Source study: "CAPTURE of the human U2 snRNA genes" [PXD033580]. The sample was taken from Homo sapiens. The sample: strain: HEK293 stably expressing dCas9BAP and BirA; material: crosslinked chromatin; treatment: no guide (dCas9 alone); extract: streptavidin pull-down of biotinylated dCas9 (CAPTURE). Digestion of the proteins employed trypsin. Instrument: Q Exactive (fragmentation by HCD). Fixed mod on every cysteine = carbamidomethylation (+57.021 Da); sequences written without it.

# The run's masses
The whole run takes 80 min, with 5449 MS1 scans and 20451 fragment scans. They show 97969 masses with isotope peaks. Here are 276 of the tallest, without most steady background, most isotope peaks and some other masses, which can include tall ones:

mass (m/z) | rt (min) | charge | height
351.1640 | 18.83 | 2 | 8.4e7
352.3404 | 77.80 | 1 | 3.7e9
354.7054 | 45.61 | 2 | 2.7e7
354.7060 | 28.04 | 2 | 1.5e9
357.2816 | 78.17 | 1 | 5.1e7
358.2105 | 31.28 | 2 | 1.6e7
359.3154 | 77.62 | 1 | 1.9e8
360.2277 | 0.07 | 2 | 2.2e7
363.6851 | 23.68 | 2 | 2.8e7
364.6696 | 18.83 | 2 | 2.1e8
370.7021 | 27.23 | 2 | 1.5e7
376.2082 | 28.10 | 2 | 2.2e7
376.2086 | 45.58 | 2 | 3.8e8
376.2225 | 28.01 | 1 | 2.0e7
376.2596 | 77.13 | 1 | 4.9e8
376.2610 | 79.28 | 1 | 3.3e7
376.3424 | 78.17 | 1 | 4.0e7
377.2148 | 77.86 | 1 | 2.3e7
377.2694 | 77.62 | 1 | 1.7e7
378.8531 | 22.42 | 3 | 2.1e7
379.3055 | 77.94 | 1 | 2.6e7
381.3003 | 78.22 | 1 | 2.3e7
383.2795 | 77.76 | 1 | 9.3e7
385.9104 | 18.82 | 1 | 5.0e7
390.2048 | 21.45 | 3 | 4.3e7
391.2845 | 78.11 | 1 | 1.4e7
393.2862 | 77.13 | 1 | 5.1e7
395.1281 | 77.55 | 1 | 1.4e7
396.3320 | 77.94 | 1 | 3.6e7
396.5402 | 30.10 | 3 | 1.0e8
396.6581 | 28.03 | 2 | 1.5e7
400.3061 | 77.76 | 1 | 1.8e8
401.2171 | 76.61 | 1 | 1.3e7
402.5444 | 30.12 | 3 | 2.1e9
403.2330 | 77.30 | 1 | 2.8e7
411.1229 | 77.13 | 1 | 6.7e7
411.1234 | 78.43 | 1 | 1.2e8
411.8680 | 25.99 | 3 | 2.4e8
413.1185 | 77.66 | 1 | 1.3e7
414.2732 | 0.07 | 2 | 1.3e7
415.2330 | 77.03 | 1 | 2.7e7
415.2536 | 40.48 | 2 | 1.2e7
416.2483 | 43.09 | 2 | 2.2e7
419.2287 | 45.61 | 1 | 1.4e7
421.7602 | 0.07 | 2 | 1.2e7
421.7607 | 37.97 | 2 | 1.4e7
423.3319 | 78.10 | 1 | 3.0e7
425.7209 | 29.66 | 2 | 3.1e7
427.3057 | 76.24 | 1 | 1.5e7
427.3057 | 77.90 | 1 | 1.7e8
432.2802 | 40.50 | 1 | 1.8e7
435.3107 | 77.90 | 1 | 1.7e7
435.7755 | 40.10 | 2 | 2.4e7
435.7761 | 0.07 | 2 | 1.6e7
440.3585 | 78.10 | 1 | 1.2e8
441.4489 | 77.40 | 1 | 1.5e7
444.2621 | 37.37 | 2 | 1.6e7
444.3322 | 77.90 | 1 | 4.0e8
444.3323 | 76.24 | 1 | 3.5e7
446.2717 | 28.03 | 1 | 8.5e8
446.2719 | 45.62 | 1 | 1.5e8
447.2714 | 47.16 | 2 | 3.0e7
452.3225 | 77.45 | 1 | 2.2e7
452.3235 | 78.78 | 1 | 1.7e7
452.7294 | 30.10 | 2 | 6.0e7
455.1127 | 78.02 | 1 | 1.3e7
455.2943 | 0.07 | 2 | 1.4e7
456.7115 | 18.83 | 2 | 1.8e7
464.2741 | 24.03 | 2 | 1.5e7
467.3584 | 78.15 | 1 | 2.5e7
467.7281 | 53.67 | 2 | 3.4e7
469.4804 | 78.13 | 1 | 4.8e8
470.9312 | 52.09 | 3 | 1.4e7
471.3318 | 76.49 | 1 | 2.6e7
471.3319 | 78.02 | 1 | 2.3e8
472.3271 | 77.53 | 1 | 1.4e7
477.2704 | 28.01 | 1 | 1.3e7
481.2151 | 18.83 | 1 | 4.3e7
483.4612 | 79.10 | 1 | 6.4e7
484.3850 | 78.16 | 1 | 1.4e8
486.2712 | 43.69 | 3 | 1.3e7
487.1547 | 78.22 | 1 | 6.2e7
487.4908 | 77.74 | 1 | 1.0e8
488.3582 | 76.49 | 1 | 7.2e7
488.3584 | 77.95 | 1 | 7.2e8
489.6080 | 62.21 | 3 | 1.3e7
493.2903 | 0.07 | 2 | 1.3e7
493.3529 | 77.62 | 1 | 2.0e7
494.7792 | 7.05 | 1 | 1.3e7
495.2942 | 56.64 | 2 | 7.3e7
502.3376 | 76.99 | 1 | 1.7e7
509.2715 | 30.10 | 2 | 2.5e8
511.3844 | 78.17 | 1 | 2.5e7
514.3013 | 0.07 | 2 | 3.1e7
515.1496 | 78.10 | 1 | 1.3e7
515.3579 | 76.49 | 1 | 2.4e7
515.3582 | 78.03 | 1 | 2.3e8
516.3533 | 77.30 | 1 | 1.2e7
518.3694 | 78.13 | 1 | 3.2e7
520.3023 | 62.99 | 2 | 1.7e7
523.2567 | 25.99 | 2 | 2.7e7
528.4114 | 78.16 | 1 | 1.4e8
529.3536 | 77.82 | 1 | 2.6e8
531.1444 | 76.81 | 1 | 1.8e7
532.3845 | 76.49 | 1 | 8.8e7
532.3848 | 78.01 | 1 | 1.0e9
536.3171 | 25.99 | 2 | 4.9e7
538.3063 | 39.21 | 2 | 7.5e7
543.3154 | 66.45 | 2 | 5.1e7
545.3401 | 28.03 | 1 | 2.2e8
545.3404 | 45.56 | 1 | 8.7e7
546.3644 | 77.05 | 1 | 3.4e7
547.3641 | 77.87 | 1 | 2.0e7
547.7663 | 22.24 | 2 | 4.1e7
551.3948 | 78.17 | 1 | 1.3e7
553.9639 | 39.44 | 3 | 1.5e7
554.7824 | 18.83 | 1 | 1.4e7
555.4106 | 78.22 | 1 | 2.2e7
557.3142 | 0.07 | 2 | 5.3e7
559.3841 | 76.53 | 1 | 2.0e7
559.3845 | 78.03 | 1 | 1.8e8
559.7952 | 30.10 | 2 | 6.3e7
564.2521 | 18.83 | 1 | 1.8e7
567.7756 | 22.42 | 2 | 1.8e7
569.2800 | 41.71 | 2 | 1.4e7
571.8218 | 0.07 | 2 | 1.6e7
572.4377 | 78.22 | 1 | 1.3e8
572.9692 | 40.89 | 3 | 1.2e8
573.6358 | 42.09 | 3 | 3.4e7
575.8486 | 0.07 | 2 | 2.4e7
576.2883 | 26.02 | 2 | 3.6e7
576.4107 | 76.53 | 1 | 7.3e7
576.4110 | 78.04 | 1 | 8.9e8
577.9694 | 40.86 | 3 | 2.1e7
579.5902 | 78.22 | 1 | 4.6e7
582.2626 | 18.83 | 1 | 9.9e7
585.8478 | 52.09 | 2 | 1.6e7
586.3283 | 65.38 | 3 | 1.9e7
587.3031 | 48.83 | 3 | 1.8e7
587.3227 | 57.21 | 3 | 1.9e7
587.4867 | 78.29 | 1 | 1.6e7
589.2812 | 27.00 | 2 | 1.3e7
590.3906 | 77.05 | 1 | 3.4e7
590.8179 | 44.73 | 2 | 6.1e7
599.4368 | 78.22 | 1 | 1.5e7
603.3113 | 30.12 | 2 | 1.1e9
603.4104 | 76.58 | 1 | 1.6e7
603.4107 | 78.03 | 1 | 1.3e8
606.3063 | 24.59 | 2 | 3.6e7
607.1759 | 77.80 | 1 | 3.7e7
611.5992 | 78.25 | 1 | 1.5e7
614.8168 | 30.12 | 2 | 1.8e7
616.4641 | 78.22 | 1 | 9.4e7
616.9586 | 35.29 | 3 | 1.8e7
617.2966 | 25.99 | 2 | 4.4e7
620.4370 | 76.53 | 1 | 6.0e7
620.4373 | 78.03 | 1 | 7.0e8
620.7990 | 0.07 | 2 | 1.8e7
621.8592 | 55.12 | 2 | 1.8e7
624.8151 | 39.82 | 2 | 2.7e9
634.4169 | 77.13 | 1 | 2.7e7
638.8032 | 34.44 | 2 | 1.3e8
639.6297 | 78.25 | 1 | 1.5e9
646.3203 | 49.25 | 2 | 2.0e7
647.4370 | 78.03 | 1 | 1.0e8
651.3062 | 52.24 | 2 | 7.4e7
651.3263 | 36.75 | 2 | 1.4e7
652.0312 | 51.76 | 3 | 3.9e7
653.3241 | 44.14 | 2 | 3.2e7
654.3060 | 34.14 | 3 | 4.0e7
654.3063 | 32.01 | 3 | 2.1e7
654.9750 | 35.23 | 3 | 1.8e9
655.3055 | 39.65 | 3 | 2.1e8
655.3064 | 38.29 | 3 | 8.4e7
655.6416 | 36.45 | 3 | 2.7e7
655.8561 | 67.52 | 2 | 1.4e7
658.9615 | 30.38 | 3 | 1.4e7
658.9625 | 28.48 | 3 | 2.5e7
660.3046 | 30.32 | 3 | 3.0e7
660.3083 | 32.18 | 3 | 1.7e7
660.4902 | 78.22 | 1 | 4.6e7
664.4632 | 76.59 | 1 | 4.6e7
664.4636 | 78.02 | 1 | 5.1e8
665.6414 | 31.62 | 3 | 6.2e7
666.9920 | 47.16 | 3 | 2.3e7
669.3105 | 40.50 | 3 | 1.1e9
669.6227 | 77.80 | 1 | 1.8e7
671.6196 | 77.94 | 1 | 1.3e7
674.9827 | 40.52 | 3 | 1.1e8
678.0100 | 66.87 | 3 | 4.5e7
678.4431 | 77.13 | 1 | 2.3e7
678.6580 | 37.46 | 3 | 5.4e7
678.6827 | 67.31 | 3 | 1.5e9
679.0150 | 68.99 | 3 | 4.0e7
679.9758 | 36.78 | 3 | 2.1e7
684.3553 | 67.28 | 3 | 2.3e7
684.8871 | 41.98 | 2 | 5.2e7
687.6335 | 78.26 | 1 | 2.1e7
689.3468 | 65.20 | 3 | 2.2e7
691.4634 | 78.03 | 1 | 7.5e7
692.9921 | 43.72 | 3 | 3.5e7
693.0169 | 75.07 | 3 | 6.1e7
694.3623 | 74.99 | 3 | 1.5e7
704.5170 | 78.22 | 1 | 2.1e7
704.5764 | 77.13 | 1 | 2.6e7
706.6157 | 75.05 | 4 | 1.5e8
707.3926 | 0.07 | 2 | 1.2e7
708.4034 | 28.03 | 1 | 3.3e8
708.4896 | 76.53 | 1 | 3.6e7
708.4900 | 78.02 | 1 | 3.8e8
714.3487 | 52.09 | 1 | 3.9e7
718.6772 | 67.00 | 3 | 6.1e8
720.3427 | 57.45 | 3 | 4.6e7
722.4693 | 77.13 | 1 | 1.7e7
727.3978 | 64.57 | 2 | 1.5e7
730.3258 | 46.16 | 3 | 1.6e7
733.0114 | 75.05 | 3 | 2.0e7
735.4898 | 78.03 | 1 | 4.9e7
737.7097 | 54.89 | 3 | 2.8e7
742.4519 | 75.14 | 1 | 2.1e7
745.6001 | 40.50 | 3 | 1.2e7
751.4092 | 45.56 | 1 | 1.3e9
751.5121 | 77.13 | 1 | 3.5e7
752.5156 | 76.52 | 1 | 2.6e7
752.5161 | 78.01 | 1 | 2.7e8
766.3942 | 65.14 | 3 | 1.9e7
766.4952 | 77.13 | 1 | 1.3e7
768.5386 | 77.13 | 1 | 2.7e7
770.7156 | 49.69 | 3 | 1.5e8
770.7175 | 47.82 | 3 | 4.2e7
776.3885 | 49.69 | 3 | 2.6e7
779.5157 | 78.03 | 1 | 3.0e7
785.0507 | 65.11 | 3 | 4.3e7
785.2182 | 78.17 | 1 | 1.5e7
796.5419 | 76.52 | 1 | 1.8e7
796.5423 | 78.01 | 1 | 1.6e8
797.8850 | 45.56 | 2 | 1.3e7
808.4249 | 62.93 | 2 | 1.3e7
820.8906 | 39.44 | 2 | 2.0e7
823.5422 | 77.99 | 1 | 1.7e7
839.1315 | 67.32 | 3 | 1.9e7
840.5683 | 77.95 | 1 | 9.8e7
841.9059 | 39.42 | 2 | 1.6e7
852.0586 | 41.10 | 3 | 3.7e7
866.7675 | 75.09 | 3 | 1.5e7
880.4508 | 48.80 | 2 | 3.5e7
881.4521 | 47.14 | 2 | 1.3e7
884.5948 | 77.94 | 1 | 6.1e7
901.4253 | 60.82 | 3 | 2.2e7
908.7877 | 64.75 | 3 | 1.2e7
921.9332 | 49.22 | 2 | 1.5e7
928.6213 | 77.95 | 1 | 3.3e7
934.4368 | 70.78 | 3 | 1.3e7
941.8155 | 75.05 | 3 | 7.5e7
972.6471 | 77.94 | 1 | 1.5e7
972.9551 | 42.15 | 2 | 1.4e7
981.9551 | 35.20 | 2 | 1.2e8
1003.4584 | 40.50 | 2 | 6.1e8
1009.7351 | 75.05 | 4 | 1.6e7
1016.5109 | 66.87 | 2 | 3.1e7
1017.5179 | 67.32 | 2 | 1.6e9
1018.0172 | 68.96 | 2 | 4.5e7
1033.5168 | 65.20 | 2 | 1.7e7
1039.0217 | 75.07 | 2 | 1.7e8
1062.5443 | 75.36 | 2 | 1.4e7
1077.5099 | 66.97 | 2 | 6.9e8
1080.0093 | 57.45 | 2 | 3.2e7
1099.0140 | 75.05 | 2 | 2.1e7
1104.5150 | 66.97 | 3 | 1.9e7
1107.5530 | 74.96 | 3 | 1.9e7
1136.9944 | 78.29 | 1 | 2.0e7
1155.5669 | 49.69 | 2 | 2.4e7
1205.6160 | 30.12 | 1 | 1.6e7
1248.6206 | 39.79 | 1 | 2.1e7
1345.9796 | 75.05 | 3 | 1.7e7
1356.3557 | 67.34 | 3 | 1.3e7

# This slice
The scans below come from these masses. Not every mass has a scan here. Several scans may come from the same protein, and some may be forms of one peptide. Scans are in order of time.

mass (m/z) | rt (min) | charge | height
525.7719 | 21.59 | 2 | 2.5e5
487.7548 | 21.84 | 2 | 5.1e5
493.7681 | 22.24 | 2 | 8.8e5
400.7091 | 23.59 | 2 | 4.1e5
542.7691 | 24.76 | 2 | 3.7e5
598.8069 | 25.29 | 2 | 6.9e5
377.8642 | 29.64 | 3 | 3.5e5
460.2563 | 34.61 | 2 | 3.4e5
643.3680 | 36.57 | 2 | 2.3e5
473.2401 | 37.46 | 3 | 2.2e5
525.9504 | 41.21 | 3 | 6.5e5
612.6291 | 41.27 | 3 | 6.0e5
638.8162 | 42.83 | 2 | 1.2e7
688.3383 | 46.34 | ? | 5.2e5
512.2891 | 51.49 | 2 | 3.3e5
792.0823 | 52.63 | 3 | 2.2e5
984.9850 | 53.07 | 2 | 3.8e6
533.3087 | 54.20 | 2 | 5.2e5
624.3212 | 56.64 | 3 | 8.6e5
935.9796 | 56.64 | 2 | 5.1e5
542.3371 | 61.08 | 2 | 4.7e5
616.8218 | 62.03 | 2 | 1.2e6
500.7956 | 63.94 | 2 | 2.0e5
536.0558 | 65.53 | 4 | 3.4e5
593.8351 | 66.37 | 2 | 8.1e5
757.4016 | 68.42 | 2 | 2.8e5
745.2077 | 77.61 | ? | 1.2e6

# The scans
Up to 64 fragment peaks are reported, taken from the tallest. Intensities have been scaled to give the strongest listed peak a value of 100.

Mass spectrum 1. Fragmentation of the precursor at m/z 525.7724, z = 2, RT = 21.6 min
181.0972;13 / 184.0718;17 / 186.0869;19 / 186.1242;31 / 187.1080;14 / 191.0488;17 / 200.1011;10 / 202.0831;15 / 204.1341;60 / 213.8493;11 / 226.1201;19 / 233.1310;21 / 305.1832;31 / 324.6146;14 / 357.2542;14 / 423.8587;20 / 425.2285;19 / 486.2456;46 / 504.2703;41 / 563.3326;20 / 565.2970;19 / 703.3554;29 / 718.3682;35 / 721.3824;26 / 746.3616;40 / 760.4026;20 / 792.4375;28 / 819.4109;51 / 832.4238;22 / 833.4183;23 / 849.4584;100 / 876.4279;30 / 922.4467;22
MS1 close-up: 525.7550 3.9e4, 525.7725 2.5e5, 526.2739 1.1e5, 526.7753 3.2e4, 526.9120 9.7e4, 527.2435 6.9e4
First choice: [+43.0058]-GTGARPYTGK - fairly confident, 90%
Source protein: Alanine--tRNA ligase, cytoplasmic (AARS1, P49588)
Fragment annotation:
ion	m/z
y8	849.4584
y2	204.1341
b5	486.2456
b7	746.3616
a7	718.3682
y3	305.1832
y2-H2O	186.1242
y7	792.4375
y8-NH3	832.4238
y5	565.2970
y8 2+	425.2285
b2-H2O	184.0718
b2	202.0831
y2-NH3	187.1080

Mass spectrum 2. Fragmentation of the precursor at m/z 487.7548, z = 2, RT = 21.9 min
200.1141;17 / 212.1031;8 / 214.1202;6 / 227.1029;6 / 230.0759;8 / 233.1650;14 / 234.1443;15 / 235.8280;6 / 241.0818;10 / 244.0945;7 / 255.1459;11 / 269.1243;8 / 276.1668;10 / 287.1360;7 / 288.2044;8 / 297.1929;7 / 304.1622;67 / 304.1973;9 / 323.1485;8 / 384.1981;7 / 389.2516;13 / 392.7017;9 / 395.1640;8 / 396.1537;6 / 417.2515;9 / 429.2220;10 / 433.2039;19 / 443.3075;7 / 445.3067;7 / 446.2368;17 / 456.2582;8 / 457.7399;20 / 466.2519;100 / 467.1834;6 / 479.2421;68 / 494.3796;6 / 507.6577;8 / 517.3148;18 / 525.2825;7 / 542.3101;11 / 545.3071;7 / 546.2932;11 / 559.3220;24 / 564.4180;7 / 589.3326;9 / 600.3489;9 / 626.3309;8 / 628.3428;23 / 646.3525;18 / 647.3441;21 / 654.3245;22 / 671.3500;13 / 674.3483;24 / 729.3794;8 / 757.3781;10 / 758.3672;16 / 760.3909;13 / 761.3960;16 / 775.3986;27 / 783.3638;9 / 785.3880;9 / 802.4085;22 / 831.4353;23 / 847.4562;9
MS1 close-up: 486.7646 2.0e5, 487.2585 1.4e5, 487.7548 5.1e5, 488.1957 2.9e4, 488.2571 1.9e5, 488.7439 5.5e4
First choice: [+43.0058]-RQTIEER - fairly confident, 90%
Source protein: Eukaryotic translation initiation factor 3 subunit A (EIF3A, Q14152)
Fragment annotation:
ion	m/z
parent-NH3 2+	479.2421
y2	304.1622
y6	775.3986
b5-NH3	654.3245
y5	647.3441
y3	433.2039
b1	200.1141
y6-NH3	758.3672
b5	671.3500
y4	546.2932
b4	542.3101
b3	429.2220
y6-H2O	757.3781
b6-NH3	783.3638
b4-NH3	525.2825
y2-NH3	287.1360

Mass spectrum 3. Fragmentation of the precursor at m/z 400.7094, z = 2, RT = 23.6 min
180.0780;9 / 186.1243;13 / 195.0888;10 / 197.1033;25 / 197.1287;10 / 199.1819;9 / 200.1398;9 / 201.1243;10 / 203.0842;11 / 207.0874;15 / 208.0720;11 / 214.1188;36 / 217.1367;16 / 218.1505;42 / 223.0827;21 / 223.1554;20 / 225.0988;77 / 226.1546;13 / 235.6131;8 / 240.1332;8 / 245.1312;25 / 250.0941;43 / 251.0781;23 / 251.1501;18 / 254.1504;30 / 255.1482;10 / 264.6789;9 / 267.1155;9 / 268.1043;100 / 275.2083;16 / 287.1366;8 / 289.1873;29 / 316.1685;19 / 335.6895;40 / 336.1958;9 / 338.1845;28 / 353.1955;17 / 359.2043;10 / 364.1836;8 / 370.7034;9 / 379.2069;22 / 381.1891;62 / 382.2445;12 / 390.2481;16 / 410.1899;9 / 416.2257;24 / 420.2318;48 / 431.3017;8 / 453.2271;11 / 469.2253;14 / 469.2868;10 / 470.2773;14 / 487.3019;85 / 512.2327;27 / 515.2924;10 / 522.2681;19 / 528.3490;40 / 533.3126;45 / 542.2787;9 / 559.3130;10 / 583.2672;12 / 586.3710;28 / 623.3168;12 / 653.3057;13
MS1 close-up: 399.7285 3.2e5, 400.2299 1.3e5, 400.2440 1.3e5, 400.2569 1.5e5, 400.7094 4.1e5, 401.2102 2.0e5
First choice: [+43.0058]-SHIMAAK - fairly confident, 90%
Source protein: T-complex protein 1 subunit epsilon (CCT5, P48643)
Fragment annotation:
ion	m/z
b2	268.1043
b3	381.1891
y4	420.2318
y5	533.3126
b2-H2O	250.0941
y2	218.1505
y6 2+	335.6895
y3	289.1873
b4	512.2327
internal-IMA	316.1685
a3	353.1955
b5	583.2672
internal-HIMA	453.2271
y2-NH3	201.1243
y2-H2O	200.1398

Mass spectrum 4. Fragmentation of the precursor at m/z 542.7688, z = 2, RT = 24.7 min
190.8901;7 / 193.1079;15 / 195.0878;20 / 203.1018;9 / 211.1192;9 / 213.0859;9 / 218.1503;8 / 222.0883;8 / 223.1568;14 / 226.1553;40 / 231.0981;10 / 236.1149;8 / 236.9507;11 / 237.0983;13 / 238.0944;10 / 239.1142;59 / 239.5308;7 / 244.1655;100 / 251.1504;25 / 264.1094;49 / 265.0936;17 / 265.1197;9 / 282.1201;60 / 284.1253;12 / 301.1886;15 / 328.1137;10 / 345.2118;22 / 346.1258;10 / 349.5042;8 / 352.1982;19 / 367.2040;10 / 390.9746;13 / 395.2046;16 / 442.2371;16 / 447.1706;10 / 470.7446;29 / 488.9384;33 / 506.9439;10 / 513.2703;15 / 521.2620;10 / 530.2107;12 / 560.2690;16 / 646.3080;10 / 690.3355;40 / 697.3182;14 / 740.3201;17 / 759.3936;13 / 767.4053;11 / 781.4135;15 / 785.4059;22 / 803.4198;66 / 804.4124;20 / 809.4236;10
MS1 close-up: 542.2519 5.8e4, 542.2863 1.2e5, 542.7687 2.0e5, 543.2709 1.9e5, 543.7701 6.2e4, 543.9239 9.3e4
First choice: [+43.0058]-THLTEDTPK - fairly confident, 90%
Source protein: Sterol-4-alpha-carboxylate 3-dehydrogenase, decarboxylating (NSDHL, Q15738)
Fragment annotation:
ion	m/z
y2	244.1655
y7	803.4198
b2	282.1201
b2-H2O	264.1094
y6	690.3355
y2-H2O	226.1553
y8 2+	470.7446
internal-HL	251.1504
y7-H2O	785.4059
y3	345.2118
internal-HLT	352.1982
b6	740.3201
y4-H2O	442.2371
b3	395.2046
internal-HL-CO	223.1568
internal-TED-H2O	328.1137
internal-TED	346.1258
internal-TE	231.0981
a3	367.2040
internal-TEDT	447.1706
internal-TE-CO	203.1018
internal-TE-H2O	213.0859

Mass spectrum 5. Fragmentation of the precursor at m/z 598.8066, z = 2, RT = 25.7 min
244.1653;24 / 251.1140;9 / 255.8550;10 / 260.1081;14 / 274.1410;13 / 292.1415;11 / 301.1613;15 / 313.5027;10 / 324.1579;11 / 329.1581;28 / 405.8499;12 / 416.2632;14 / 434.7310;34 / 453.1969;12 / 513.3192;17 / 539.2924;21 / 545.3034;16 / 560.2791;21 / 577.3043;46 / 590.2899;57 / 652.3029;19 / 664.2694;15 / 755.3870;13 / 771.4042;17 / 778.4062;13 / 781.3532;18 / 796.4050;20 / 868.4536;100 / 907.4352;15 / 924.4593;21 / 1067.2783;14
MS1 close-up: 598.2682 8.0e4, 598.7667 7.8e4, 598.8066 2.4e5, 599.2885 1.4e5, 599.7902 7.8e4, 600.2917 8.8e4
First choice: [+43.0058]-ERPPEEVAAR - tentative, 40%
Source protein: MICOS complex subunit MIC60 (IMMT, Q16891), if the peptide is right
Fragment annotation:
ion	m/z
y8	868.4536
parent-NH3 2+	590.2899
y8 2+	434.7310
b2	329.1581
b5	652.3029
b6	781.3532
y7	771.4042
y5	545.3034
a2	301.1613
y4	416.2632
internal-PPEE	453.1969
internal-PPE	324.1579

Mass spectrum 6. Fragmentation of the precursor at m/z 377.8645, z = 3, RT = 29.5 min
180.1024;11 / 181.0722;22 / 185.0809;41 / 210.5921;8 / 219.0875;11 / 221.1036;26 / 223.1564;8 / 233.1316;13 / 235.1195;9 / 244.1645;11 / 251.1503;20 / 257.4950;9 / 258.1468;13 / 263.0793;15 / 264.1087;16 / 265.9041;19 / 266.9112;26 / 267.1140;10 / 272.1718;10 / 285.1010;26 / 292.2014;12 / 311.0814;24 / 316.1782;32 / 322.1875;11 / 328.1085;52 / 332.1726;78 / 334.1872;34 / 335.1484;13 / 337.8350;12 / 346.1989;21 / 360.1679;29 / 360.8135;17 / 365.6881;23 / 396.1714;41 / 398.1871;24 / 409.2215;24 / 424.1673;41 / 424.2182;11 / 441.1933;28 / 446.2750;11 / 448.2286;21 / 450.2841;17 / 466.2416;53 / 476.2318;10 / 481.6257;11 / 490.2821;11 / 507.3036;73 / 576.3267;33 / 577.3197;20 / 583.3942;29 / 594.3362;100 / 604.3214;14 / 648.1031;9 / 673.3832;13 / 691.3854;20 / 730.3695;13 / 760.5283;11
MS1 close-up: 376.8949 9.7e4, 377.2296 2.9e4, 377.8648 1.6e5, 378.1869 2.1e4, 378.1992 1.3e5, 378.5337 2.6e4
First choice: [+43.0058]-HM[+15.9949]LPSGFRK - fairly confident, 85%
Source protein: Large ribosomal subunit protein eL32 (RPL32, P62910)
Fragment annotation:
ion	m/z
y5	594.3362
y4	507.3036
b2	328.1085
y5-H2O	576.3267
b3	441.1933
b3 2+	221.1036
b1	181.0722
internal-SGFR	448.2286
y6 2+	346.1989
y6	691.3854
y3	450.2841
b2-CH4SO	264.1087
y6-H2O	673.3832
y4-NH3	490.2821

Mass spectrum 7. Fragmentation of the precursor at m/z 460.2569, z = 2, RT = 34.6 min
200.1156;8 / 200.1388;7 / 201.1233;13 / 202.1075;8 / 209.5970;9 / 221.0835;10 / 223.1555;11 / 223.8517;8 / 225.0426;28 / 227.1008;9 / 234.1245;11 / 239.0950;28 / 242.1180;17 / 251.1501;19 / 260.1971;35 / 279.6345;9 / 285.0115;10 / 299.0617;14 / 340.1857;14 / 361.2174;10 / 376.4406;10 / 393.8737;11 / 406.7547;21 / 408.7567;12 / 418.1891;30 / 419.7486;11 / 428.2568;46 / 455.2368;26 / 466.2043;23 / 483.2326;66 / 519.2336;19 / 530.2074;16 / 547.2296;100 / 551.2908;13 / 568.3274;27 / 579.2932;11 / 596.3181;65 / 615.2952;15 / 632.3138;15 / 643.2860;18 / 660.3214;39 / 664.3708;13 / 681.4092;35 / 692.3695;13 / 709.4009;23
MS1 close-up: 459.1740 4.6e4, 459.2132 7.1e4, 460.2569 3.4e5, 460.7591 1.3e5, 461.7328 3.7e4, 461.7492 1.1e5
First choice: [+43.0058]-RAM[+15.9949]ELLK - fairly confident, 85%
Source protein: Large ribosomal subunit protein eL36 (RPL36, Q9Y3U8) (or a close relative)
Fragment annotation:
ion	m/z
b4	547.2296
b4-CH4SO	483.2326
b5-CH4SO	596.3181
parent-CH4SO 2+	428.2568
b5	660.3214
y2	260.1971
b3	418.1891
b6-CH4SO	709.4009
a4	519.2336
b5-NH3	643.2860
b4-NH3	530.2074
b1	200.1156

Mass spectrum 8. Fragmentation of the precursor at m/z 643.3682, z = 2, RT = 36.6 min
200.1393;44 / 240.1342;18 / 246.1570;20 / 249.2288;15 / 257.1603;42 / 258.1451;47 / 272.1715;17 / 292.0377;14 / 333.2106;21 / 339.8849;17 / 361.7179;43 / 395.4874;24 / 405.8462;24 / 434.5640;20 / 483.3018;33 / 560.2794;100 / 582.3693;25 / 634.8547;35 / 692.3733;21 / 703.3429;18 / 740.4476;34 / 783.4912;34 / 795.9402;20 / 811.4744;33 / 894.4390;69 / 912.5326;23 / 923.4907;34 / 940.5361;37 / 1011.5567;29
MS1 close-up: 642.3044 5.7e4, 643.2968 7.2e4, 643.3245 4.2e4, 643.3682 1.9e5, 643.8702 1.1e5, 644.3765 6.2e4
First choice: [+43.0058]-RIVAVTGAEAQK - doubtful, 30%
Source protein: Alanine--tRNA ligase, cytoplasmic (AARS1, P49588), if the peptide is right
Fragment annotation:
ion	m/z
y2-NH3	258.1451
b7-H2O 2+	361.7179
y2-H2O	257.1603
parent-NH3 2+	634.8547
b7	740.4476
b9-NH3	923.4907
b4	483.3018
b8	811.4744
b10	1011.5567
b5	582.3693
b6-H2O 2+	333.2106

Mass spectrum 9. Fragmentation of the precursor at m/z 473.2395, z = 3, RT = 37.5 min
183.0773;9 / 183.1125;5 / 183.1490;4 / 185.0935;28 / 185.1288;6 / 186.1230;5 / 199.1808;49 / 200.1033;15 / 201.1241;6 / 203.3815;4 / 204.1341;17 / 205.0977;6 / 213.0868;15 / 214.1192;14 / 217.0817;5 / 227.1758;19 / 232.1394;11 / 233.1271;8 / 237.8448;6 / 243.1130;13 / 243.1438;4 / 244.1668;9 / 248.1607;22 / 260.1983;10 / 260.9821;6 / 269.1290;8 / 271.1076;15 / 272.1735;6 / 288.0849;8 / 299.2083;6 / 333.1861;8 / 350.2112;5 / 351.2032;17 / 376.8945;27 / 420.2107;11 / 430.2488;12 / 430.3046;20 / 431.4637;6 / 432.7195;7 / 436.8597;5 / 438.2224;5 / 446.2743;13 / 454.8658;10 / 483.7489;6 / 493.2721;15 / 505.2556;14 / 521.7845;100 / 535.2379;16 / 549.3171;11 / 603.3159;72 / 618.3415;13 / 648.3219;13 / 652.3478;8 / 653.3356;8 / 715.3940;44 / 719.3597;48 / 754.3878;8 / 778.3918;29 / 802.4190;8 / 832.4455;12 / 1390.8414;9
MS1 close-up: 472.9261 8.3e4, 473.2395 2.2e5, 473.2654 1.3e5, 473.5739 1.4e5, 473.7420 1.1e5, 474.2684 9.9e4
First choice: DPYGNRPLCIGR - confident, 99%
Source protein: Amidophosphoribosyltransferase (PPAT, Q06203)
Fragment annotation:
ion	m/z
y9 2+	521.7845
y10 2+	603.3159
y6	715.3940
a2	185.0935
b2	213.0868
y8 2+	493.2721
y4	505.2556
y5	618.3415
y2	232.1394
Another precursor seems to contribute: IIALDGDTK, 2+, precursor 473.27. Ions: b2 227.1758, y2 248.1607, y4 420.2107, y5 535.2379, y6 648.3219, y7 719.3597, y8 832.4455

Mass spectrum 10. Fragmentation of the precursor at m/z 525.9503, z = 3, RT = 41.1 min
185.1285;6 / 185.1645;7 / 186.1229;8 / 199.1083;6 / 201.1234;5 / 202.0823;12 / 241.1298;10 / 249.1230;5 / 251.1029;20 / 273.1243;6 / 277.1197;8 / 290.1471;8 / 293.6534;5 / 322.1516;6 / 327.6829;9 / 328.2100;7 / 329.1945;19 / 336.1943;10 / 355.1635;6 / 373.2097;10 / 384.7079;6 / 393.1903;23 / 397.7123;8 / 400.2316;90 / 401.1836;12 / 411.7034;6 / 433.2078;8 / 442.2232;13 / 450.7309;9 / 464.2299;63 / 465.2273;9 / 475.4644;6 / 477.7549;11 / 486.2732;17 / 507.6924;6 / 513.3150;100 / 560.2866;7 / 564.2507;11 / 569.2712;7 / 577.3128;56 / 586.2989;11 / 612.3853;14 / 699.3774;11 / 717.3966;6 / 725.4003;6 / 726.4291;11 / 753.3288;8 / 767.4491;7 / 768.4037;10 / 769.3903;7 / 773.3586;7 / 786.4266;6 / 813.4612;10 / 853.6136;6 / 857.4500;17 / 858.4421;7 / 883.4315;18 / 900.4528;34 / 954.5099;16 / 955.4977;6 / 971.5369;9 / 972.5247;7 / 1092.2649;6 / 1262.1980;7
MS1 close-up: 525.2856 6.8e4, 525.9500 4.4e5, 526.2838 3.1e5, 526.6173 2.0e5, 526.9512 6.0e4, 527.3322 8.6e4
First choice: [+43.0058]-KREELSNVLAAM[+15.9949]R - leaning, 70%
Source protein: Large ribosomal subunit protein eL36 (RPL36, Q9Y3U8), if the peptide is right
Fragment annotation:
ion	m/z
y5-CH4SO	513.3150
y4-CH4SO	400.2316
y4	464.2299
y5	577.3128
b7	900.4528
y3	393.1903
y3-CH4SO	329.1945
b7-NH3	883.4315
y6-CH4SO	612.3853
b7-NH3 2+	442.2232
y7-CH4SO	726.4291
b4	586.2989
b5	699.3774
b6-H2O	768.4037
y8-CH4SO	813.4612
b7 2+	450.7309
b4-NH3	569.2712
y9-H2O	972.5247
b6-NH3	769.3903
y10 2+	560.2866
b2	328.2100
y2	322.1516
b6-H2O 2+	384.7079
b4 2+	293.6534

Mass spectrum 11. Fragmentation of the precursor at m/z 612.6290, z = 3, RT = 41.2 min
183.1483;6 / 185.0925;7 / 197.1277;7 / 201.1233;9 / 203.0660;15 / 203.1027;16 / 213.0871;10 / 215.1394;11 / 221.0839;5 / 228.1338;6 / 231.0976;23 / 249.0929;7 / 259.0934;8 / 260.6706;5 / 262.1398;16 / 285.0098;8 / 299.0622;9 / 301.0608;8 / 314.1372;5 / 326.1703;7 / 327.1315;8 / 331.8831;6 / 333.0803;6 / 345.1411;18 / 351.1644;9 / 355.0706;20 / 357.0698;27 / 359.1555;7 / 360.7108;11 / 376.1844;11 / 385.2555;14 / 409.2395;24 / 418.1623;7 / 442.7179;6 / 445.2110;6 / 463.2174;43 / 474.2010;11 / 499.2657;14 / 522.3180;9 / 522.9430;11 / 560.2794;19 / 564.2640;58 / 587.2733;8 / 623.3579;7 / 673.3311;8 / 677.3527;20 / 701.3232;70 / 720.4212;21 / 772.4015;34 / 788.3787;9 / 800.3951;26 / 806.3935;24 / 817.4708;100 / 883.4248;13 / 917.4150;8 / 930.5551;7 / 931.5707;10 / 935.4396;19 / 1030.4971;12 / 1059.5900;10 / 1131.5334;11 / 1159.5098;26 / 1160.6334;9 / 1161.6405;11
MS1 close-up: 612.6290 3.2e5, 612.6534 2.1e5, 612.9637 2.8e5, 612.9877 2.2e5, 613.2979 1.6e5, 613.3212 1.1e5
First choice: SDDRLNVTEELTSNDK - confident, 99%
Source protein: Ornithine decarboxylase antizyme 1 (OAZ1, P54368)
Fragment annotation:
ion	m/z
b6	701.3232
y5	564.2640
y4	463.2174
a7	772.4015
b7	800.3951
b10	1159.5098
y7	806.3935
internal-TE	231.0976
y6	677.3527
y8	935.4396
internal-TE-CO	203.1027
y2	262.1398
b2	203.0660
internal-DRLN	499.2657
b8-H2O	883.4248
b9	1030.4971
internal-LT	215.1394
b4	474.2010
a10	1131.5334
y3	376.1844
internal-TE-H2O	213.0871
internal-VT	201.1233
y7-H2O	788.3787
b6 2+	351.1644
y12-NH3 2+	673.3311
b5	587.2733
internal-EE	259.0934
y8-H2O	917.4150
internal-LT-H2O	197.1277
internal-TSND	418.1623
y3-NH3	359.1555
internal-LN	228.1338
b8-NH3 2+	442.7179
y4-H2O	445.2110

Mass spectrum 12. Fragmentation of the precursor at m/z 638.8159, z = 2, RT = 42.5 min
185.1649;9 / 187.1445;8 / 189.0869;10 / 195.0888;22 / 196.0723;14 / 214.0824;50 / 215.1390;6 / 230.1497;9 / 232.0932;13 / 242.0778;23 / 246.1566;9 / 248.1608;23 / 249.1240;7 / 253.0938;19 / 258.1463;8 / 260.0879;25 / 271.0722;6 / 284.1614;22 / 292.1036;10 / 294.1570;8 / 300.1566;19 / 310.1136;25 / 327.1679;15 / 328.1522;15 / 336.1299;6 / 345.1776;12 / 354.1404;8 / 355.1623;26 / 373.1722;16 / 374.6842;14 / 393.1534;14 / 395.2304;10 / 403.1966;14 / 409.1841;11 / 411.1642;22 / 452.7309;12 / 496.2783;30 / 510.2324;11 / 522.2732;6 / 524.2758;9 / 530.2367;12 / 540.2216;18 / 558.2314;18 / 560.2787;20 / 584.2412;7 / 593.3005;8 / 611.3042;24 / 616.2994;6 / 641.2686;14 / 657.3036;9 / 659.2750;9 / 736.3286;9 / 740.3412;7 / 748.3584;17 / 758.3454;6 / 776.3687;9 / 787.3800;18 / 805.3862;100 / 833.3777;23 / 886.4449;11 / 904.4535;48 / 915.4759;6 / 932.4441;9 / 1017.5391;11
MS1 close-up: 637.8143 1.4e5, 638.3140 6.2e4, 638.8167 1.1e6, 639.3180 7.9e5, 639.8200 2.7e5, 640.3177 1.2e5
First choice: [+43.0058]-SEIRNDRMGR - doubtful, 35%
Source protein: Zinc finger CCCH domain-containing protein 13 (ZC3H13, Q5T200), if the peptide is right
Fragment annotation:
ion	m/z
y7	904.4535
b3-H2O	355.1623
b2	260.0879
b2-H2O	242.0778
y6	748.3584
b3	373.1722
y6 2+	374.6842
a2	232.0932
y7 2+	452.7309
a3	345.1776
y8	1017.5391
y7-H2O	886.4449
b6	758.3454
y5-H2O	616.2994

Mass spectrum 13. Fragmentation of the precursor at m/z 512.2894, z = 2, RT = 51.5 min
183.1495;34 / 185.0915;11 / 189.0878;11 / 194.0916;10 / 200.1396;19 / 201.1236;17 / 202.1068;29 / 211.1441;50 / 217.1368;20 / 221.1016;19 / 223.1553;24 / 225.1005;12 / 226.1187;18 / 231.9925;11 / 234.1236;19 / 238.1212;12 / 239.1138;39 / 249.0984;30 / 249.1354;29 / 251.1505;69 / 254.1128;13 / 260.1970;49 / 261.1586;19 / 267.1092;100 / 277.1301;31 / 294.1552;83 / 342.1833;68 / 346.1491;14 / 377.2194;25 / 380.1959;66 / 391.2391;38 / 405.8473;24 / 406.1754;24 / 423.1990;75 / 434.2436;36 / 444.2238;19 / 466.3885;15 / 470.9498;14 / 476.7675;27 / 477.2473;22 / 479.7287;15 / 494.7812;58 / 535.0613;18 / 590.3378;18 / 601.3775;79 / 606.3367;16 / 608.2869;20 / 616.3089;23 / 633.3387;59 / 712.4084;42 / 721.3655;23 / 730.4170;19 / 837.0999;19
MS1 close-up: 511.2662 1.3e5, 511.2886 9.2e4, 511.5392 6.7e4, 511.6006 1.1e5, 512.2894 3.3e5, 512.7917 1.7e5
First choice: [+43.0058]-IHEPIMLK - fairly confident, 85%
Source protein: Eukaryotic translation initiation factor 3 subunit A (EIF3A, Q14152)
Fragment annotation:
ion	m/z
b2	294.1552
y5	601.3775
b3	423.1990
internal-PIM	342.1833
b5	633.3387
y2	260.1970
y6-H2O	712.4084
y3	391.2391
y7 2+	434.2436
internal-HEPI	477.2473
y6	730.4170

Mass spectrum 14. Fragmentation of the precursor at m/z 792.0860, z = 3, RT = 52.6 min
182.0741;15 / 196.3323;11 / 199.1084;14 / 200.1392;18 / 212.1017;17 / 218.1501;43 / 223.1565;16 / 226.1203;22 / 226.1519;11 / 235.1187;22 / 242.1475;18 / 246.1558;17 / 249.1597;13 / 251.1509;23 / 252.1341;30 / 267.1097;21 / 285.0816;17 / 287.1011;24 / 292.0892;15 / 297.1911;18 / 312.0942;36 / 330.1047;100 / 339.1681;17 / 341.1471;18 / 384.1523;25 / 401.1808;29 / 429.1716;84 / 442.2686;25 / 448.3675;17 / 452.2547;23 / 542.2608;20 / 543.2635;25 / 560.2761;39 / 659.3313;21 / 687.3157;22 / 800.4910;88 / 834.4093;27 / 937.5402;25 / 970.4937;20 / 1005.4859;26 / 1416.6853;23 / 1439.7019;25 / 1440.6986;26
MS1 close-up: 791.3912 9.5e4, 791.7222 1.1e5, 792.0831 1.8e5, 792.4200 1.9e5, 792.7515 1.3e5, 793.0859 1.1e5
First choice: [+43.0058]-DGNVLLHEM[+15.9949]QIQHPTASLIAK - tentative, 40%
Source protein: T-complex protein 1 subunit zeta (CCT6A, P40227), if the peptide is right
Fragment annotation:
ion	m/z
b3	330.1047
y8	800.4910
b4	429.1716
y2	218.1501
b3-H2O	312.0942
a4	401.1808
y9	937.5402
b5	542.2608
y2-H2O	200.1392

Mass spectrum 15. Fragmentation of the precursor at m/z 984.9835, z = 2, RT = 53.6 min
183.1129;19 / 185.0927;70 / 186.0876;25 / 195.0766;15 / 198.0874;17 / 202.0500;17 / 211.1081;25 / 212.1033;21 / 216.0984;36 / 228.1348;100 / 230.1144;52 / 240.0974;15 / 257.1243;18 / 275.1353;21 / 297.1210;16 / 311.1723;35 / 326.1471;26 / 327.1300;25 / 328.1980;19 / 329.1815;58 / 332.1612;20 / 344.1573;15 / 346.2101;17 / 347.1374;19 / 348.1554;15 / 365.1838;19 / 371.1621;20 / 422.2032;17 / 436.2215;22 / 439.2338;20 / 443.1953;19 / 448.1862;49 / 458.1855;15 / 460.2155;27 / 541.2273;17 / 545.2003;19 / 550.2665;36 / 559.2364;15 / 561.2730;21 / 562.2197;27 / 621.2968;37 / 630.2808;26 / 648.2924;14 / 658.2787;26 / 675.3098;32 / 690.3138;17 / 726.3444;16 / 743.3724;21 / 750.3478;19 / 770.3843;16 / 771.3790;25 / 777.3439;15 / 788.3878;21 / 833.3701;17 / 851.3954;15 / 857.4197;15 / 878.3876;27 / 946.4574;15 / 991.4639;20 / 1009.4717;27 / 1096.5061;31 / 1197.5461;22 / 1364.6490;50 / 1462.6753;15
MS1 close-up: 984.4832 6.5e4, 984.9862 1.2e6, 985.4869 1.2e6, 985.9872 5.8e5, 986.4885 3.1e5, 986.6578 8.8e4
First choice: SQAVAWMKSKTEDMVEK picked at isotope +1 - tentative, 40%
Source protein: WD repeat-containing protein 87 (WDR87, Q6ZQQ6), if the peptide is right
Fragment annotation:
ion	m/z
y5	621.2968
b2	216.0984
b14-H2O 2+	788.3878
b5-H2O	439.2338
y6	750.3478
y7-H2O	833.3701
b2-H2O	198.0874
y7	851.3954
b13	1462.6753

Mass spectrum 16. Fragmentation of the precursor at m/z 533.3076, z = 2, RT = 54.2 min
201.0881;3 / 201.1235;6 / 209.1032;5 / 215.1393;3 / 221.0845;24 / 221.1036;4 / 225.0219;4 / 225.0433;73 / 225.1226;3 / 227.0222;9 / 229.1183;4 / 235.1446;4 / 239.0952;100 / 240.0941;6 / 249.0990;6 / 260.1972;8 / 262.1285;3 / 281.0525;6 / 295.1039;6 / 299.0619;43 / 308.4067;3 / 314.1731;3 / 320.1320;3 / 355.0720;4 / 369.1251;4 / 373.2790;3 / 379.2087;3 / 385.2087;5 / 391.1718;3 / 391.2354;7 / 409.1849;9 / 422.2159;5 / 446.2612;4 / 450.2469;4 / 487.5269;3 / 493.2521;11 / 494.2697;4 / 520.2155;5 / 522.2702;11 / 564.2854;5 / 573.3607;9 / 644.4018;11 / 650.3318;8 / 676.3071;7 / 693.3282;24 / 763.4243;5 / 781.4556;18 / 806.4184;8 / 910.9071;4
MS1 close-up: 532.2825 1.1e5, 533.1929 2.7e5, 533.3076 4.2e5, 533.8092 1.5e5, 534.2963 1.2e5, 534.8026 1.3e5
First choice: [+43.0058]-LQHAAELIK - leaning, 75%
Source protein: Programmed cell death 6-interacting protein (PDCD6IP, Q8WUM4), if the peptide is right
Fragment annotation:
ion	m/z
b6	693.3282
y7	781.4556
b4	493.2521
y6	644.4018
internal-HAAE	409.1849
y5	573.3607
b7	806.4184
y2	260.1972
b6-NH3	676.3071
y7 2+	391.2354
b5	564.2854
b3	422.2159
internal-AAEL	385.2087
y8-H2O 2+	446.2612
y3	373.2790
internal-AEL	314.1731

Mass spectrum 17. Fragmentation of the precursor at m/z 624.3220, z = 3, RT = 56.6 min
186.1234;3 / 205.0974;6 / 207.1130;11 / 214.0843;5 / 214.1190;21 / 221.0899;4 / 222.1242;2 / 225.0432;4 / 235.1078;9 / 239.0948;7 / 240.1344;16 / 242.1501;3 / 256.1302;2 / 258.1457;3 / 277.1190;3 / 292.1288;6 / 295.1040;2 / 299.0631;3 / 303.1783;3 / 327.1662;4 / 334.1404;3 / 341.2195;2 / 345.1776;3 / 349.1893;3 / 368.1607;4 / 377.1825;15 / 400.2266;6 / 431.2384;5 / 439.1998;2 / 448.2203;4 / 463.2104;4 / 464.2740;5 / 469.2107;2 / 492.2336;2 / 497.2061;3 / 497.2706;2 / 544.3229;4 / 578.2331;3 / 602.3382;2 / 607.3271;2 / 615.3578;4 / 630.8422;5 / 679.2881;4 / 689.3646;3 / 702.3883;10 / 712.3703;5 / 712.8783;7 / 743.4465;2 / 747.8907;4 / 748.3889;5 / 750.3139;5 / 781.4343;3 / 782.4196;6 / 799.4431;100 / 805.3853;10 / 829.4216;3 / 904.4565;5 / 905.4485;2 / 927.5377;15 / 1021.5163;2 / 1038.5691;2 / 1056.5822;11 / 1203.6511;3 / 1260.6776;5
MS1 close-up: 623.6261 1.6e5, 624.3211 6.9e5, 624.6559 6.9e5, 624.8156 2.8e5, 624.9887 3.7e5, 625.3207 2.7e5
First choice: [+43.0058]-GIYAYGFEKPSAIQQR - fairly confident, 85%
Source protein: Eukaryotic initiation factor 4A-I (EIF4A1, P60842) (or a close relative)
Fragment annotation:
ion	m/z
y7	799.4431
b2	214.1190
internal-EK-H2O	240.1344
b3	377.1825
y8	927.5377
y9	1056.5822
internal-YA-CO	207.1130
y6	702.3883
internal-YA	235.1078
y12 2+ iso1	712.8783
internal-GF	205.0974
y7-NH3	782.4196
y7 2+	400.2266
internal-AYG	292.1288
y13 2+ iso1	748.3889
y3	431.2384
y12 2+	712.3703
y11	1260.6776
y11 2+	630.8422
y8 2+	464.2740
y5	615.3578
y13 2+	747.8907
b4	448.2203
internal-YGF	368.1607
y4	544.3229
y2	303.1783
a2	186.1234
y14 2+	829.4216
y10	1203.6511
a3	349.1893
y7-H2O	781.4343
internal-FE	277.1190
internal-IQ	242.1501
internal-YGFE	497.2061
internal-EK	258.1457
internal-GFE	334.1404
internal-PSA	256.1302
internal-AYGF	439.1998
y9-H2O	1038.5691
internal-PSAIQ	497.2706

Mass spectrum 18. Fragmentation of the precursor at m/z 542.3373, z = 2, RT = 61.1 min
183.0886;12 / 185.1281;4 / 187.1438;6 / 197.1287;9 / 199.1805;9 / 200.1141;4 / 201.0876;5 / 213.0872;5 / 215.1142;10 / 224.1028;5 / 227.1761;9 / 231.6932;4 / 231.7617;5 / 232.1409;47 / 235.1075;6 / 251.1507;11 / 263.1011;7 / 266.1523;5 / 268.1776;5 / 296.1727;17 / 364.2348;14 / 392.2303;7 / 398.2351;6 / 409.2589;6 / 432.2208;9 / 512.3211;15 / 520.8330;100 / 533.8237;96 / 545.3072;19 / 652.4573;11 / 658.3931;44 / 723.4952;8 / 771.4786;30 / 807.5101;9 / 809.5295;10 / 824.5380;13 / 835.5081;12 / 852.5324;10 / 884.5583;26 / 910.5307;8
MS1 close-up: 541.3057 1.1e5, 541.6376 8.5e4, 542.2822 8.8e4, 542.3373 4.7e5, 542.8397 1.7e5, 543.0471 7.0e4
First choice: [+43.0058]-RIILLAEGR - fairly confident, 90%
Source protein: Adenosylhomocysteinase (AHCY, P23526)
Fragment annotation:
ion	m/z
parent-NH3 2+	533.8237
y2	232.1409
y6	658.3931
y7	771.4786
y8	884.5583
y5	545.3072
b2-NH3	296.1727
a7	824.5380
b7-NH3	835.5081
b5	652.4573
y2-NH3	215.1142
b7	852.5324
internal-II-CO	199.1805
internal-II	227.1761
y4	432.2208
b6	723.4952
b3-NH3	409.2589
internal-AE	201.0876
b1	200.1141
internal-LA	185.1281

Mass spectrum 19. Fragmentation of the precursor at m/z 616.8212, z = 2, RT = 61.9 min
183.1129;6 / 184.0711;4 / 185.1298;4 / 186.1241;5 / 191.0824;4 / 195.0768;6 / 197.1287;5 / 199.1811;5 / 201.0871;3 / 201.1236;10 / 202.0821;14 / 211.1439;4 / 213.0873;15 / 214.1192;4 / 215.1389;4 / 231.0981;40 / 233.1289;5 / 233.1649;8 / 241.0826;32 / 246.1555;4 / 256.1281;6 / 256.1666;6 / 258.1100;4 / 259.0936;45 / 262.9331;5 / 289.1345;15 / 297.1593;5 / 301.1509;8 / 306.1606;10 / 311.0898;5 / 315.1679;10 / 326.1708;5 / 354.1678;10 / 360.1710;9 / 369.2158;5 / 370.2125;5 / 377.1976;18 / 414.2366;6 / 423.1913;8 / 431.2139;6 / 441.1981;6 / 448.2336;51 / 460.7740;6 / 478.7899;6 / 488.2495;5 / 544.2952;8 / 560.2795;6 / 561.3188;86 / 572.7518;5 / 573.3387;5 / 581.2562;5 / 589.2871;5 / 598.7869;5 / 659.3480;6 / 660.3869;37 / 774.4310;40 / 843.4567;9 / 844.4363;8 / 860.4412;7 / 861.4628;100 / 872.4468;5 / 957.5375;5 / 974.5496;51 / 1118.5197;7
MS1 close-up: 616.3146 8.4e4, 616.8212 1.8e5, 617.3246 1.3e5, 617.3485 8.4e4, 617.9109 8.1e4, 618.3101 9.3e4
First choice: EELSNVLAAMR - confident, 99%
Source protein: Large ribosomal subunit protein eL36 (RPL36, Q9Y3U8)
Fragment annotation:
ion	m/z
y8	861.4628
y5	561.3188
y9	974.5496
y4	448.2336
b2	259.0936
a2	231.0981
y7	774.4310
y6	660.3869
b2-H2O	241.0826
y3	377.1976
y2-NH3	289.1345
internal-SN	202.0821
internal-LS	201.1236
b3-H2O	354.1678
y2	306.1606
internal-LSN	315.1679
y8-H2O	843.4567
y3-NH3	360.1710
y8-NH3	844.4363
y5-NH3	544.2952
internal-SNV	301.1509
b4-H2O	441.1981
internal-LSNV	414.2366
internal-LAA	256.1666
internal-LS-H2O	183.1129
internal-NV-CO	186.1241
internal-LA	185.1298
internal-SN-H2O	184.0711
internal-NV	214.1192

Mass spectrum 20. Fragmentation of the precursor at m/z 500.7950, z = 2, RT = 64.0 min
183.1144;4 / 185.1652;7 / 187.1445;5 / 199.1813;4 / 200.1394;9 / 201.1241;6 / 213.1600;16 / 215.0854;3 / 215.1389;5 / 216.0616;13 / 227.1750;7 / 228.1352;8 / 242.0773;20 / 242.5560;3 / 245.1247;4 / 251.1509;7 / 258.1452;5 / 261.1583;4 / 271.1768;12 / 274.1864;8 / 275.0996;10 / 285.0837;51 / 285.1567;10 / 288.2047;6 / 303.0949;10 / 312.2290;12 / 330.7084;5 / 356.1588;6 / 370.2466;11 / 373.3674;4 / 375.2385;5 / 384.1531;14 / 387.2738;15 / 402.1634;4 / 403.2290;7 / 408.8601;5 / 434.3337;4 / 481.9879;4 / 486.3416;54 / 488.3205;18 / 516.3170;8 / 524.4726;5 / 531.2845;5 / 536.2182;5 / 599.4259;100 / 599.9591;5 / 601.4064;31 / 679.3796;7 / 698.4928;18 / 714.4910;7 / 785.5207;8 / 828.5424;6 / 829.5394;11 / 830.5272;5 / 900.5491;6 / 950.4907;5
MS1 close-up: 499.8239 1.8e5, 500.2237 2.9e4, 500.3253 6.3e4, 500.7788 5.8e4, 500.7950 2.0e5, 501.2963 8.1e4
First choice: [+43.0058]-GDSVIVVLR - fairly confident, 90%
Source protein: Small nuclear ribonucleoprotein Sm D2 (SNRPD2, P62316)
Fragment annotation:
ion	m/z
y5	599.4259
y4	486.3416
b3-H2O	285.0837
y6	698.4928
internal-VI	213.1600
y3	387.2738
b4-H2O	384.1531
b2	216.0616
y2-NH3	271.1768
internal-VIV	312.2290
y3-NH3	370.2466
b3	303.0949
a3	275.0996
y7	785.5207
internal-VI-CO	185.1652
y8	900.5491
y2	288.2047
b4	402.1634

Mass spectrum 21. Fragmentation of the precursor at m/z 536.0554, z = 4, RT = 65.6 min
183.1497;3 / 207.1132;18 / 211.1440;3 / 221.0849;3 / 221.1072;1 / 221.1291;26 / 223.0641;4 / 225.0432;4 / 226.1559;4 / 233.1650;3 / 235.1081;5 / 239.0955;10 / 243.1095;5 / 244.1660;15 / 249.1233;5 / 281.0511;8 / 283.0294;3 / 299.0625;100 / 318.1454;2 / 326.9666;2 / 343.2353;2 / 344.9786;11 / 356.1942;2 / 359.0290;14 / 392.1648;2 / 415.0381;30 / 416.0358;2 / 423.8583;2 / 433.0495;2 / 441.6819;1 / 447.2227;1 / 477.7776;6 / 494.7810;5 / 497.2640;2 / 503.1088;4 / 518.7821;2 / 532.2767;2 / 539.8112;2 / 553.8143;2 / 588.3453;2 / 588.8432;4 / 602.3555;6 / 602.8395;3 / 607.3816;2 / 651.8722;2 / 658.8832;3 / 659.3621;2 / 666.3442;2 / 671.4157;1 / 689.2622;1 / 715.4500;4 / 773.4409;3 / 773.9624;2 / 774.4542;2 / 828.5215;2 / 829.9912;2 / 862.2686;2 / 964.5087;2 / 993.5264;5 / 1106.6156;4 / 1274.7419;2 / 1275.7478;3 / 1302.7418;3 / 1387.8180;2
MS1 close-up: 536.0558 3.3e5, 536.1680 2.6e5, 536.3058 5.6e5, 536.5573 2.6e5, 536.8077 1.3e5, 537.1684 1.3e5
First choice: TFSFLGFEIVRPGHPLVPK - fairly confident, 90%
Source protein: Ornithine decarboxylase antizyme 1 (OAZ1, P54368)
Fragment annotation:
ion	m/z
a2	221.1291
y2	244.1660
b2	249.1233
y2-H2O	226.1559
y14 2+	773.4409
y15 2+	829.9912
y3	343.2353
b3-H2O	318.1454

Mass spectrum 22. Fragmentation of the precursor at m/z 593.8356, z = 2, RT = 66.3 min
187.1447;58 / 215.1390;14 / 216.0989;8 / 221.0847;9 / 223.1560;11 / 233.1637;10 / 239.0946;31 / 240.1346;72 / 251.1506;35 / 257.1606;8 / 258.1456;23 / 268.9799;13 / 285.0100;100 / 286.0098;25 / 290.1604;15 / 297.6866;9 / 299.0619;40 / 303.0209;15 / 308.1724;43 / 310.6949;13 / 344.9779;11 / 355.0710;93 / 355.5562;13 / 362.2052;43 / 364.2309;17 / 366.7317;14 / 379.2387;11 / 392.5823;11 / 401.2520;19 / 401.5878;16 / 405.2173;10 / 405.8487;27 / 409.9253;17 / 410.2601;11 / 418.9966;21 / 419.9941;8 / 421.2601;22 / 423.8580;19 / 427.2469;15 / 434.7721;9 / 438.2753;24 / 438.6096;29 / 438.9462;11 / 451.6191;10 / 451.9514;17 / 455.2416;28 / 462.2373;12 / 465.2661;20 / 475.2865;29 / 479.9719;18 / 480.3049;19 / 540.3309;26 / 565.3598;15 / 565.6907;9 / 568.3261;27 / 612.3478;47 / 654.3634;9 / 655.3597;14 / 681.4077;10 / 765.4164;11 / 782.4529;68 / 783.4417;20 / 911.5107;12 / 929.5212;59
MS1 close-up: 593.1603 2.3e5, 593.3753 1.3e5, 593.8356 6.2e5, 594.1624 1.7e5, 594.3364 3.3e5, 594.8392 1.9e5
First choice: [+43.0058]-TLFGLHLSQK - leaning, 80%
Source protein: Bifunctional purine biosynthesis protein ATIC (ATIC, P31939), if the peptide is right
Fragment annotation:
ion	m/z
b2-H2O	240.1346
y7	782.4529
y8	929.5212
y5	612.3478
internal-GLH	308.1724
y3	362.2052
y4	475.2865
internal-FGLH	455.2416
b2	258.1456
internal-GLHL	421.2601
y8 2+	465.2661
y8-H2O	911.5107
b4	462.2373
b3	405.2173
y2-H2O	257.1606

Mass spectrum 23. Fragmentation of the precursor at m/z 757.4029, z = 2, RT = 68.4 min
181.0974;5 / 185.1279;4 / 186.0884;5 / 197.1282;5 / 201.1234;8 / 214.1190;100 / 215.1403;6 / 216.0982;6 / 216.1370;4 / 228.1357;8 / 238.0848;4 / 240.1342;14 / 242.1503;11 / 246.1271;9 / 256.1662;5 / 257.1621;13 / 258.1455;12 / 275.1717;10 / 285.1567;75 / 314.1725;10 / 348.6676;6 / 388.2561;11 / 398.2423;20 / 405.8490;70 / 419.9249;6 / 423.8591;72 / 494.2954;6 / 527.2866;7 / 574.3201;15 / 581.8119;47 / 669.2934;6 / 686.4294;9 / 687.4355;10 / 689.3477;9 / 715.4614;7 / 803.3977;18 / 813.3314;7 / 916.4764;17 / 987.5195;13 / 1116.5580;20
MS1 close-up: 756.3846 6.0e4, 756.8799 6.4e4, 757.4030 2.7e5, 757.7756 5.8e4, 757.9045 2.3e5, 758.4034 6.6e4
First choice: [+43.0058]-VAAIEALNDGELQK - fairly confident, 90%
Source protein: Putative protein FAM10A4 (ST13P4, Q8IZP2) (or a close relative)
Fragment annotation:
ion	m/z
b2	214.1190
b3	285.1567
b4	398.2423
y10	1116.5580
y7	803.3977
y8	916.4764
y5	574.3201
y9	987.5195
a3	257.1621
y2-NH3	258.1455
y3	388.2561
internal-LQ	242.1503
internal-AIE	314.1725
y2	275.1717
y6	689.3477
internal-LN	228.1357
b5	527.2866
internal-AAI	256.1662
internal-AI	185.1279

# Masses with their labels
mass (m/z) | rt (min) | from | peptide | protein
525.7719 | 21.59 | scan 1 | [+43.0058]-GTGARPYTGK | AARS1
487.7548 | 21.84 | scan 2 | [+43.0058]-RQTIEER | EIF3A
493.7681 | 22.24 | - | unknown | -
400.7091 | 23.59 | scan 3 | [+43.0058]-SHIMAAK | CCT5
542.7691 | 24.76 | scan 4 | [+43.0058]-THLTEDTPK | NSDHL
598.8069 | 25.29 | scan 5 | [+43.0058]-ERPPEEVAAR (only a guess) | IMMT, if the peptide is right
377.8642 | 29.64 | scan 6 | [+43.0058]-HM[+15.9949]LPSGFRK | RPL32
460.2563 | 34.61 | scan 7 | [+43.0058]-RAM[+15.9949]ELLK | RPL36 (or a close relative)
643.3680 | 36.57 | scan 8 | [+43.0058]-RIVAVTGAEAQK (only a guess) | AARS1, if the peptide is right
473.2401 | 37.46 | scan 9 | DPYGNRPLCIGR | PPAT
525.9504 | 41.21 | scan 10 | [+43.0058]-KREELSNVLAAM[+15.9949]R (uncertain) | RPL36, if the peptide is right
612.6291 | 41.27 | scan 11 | SDDRLNVTEELTSNDK | OAZ1
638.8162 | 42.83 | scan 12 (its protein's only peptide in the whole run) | [+43.0058]-SEIRNDRMGR (only a guess) | ZC3H13, if the peptide is right (rests on one peptide)
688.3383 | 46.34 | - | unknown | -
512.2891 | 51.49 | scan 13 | [+43.0058]-IHEPIMLK | EIF3A
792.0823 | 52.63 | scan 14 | [+43.0058]-DGNVLLHEM[+15.9949]QIQHPTASLIAK (only a guess) | CCT6A, if the peptide is right
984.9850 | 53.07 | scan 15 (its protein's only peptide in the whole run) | SQAVAWMKSKTEDMVEK picked at isotope +1 (only a guess) | WDR87, if the peptide is right (rests on one peptide)
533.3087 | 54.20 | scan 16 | [+43.0058]-LQHAAELIK (uncertain) | PDCD6IP, if the peptide is right
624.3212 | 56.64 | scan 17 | [+43.0058]-GIYAYGFEKPSAIQQR | EIF4A1 (or a close relative)
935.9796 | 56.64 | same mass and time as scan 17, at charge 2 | [+43.0058]-GIYAYGFEKPSAIQQR | EIF4A1 (or a close relative)
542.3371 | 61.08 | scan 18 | [+43.0058]-RIILLAEGR | AHCY
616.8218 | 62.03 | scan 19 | EELSNVLAAMR | RPL36
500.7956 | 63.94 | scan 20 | [+43.0058]-GDSVIVVLR | SNRPD2
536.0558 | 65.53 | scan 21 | TFSFLGFEIVRPGHPLVPK | OAZ1
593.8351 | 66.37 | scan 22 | [+43.0058]-TLFGLHLSQK (uncertain) | ATIC, if the peptide is right
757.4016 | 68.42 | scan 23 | [+43.0058]-VAAIEALNDGELQK | ST13P4 (or a close relative)
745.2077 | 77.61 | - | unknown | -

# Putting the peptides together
- Scans 2 and 13: 2 peptides of Eukaryotic translation initiation factor 3 subunit A (EIF3A, Q14152). These scans cover residues 46-53 and 572-578 of its 1382 residues.
- Scans 7 and 19: 2 peptides of Large ribosomal subunit protein eL36 (RPL36, Q9Y3U8). These scans cover residues 56-62 and 88-98 of its 105 residues. 1 of the peptides could also come from a close relative. Scan 10 may belong here too.
- Scans 11 and 21: 2 peptides of Ornithine decarboxylase antizyme 1 (OAZ1, P54368). These scans cover residues 97-112 and 189-207 of its 228 residues.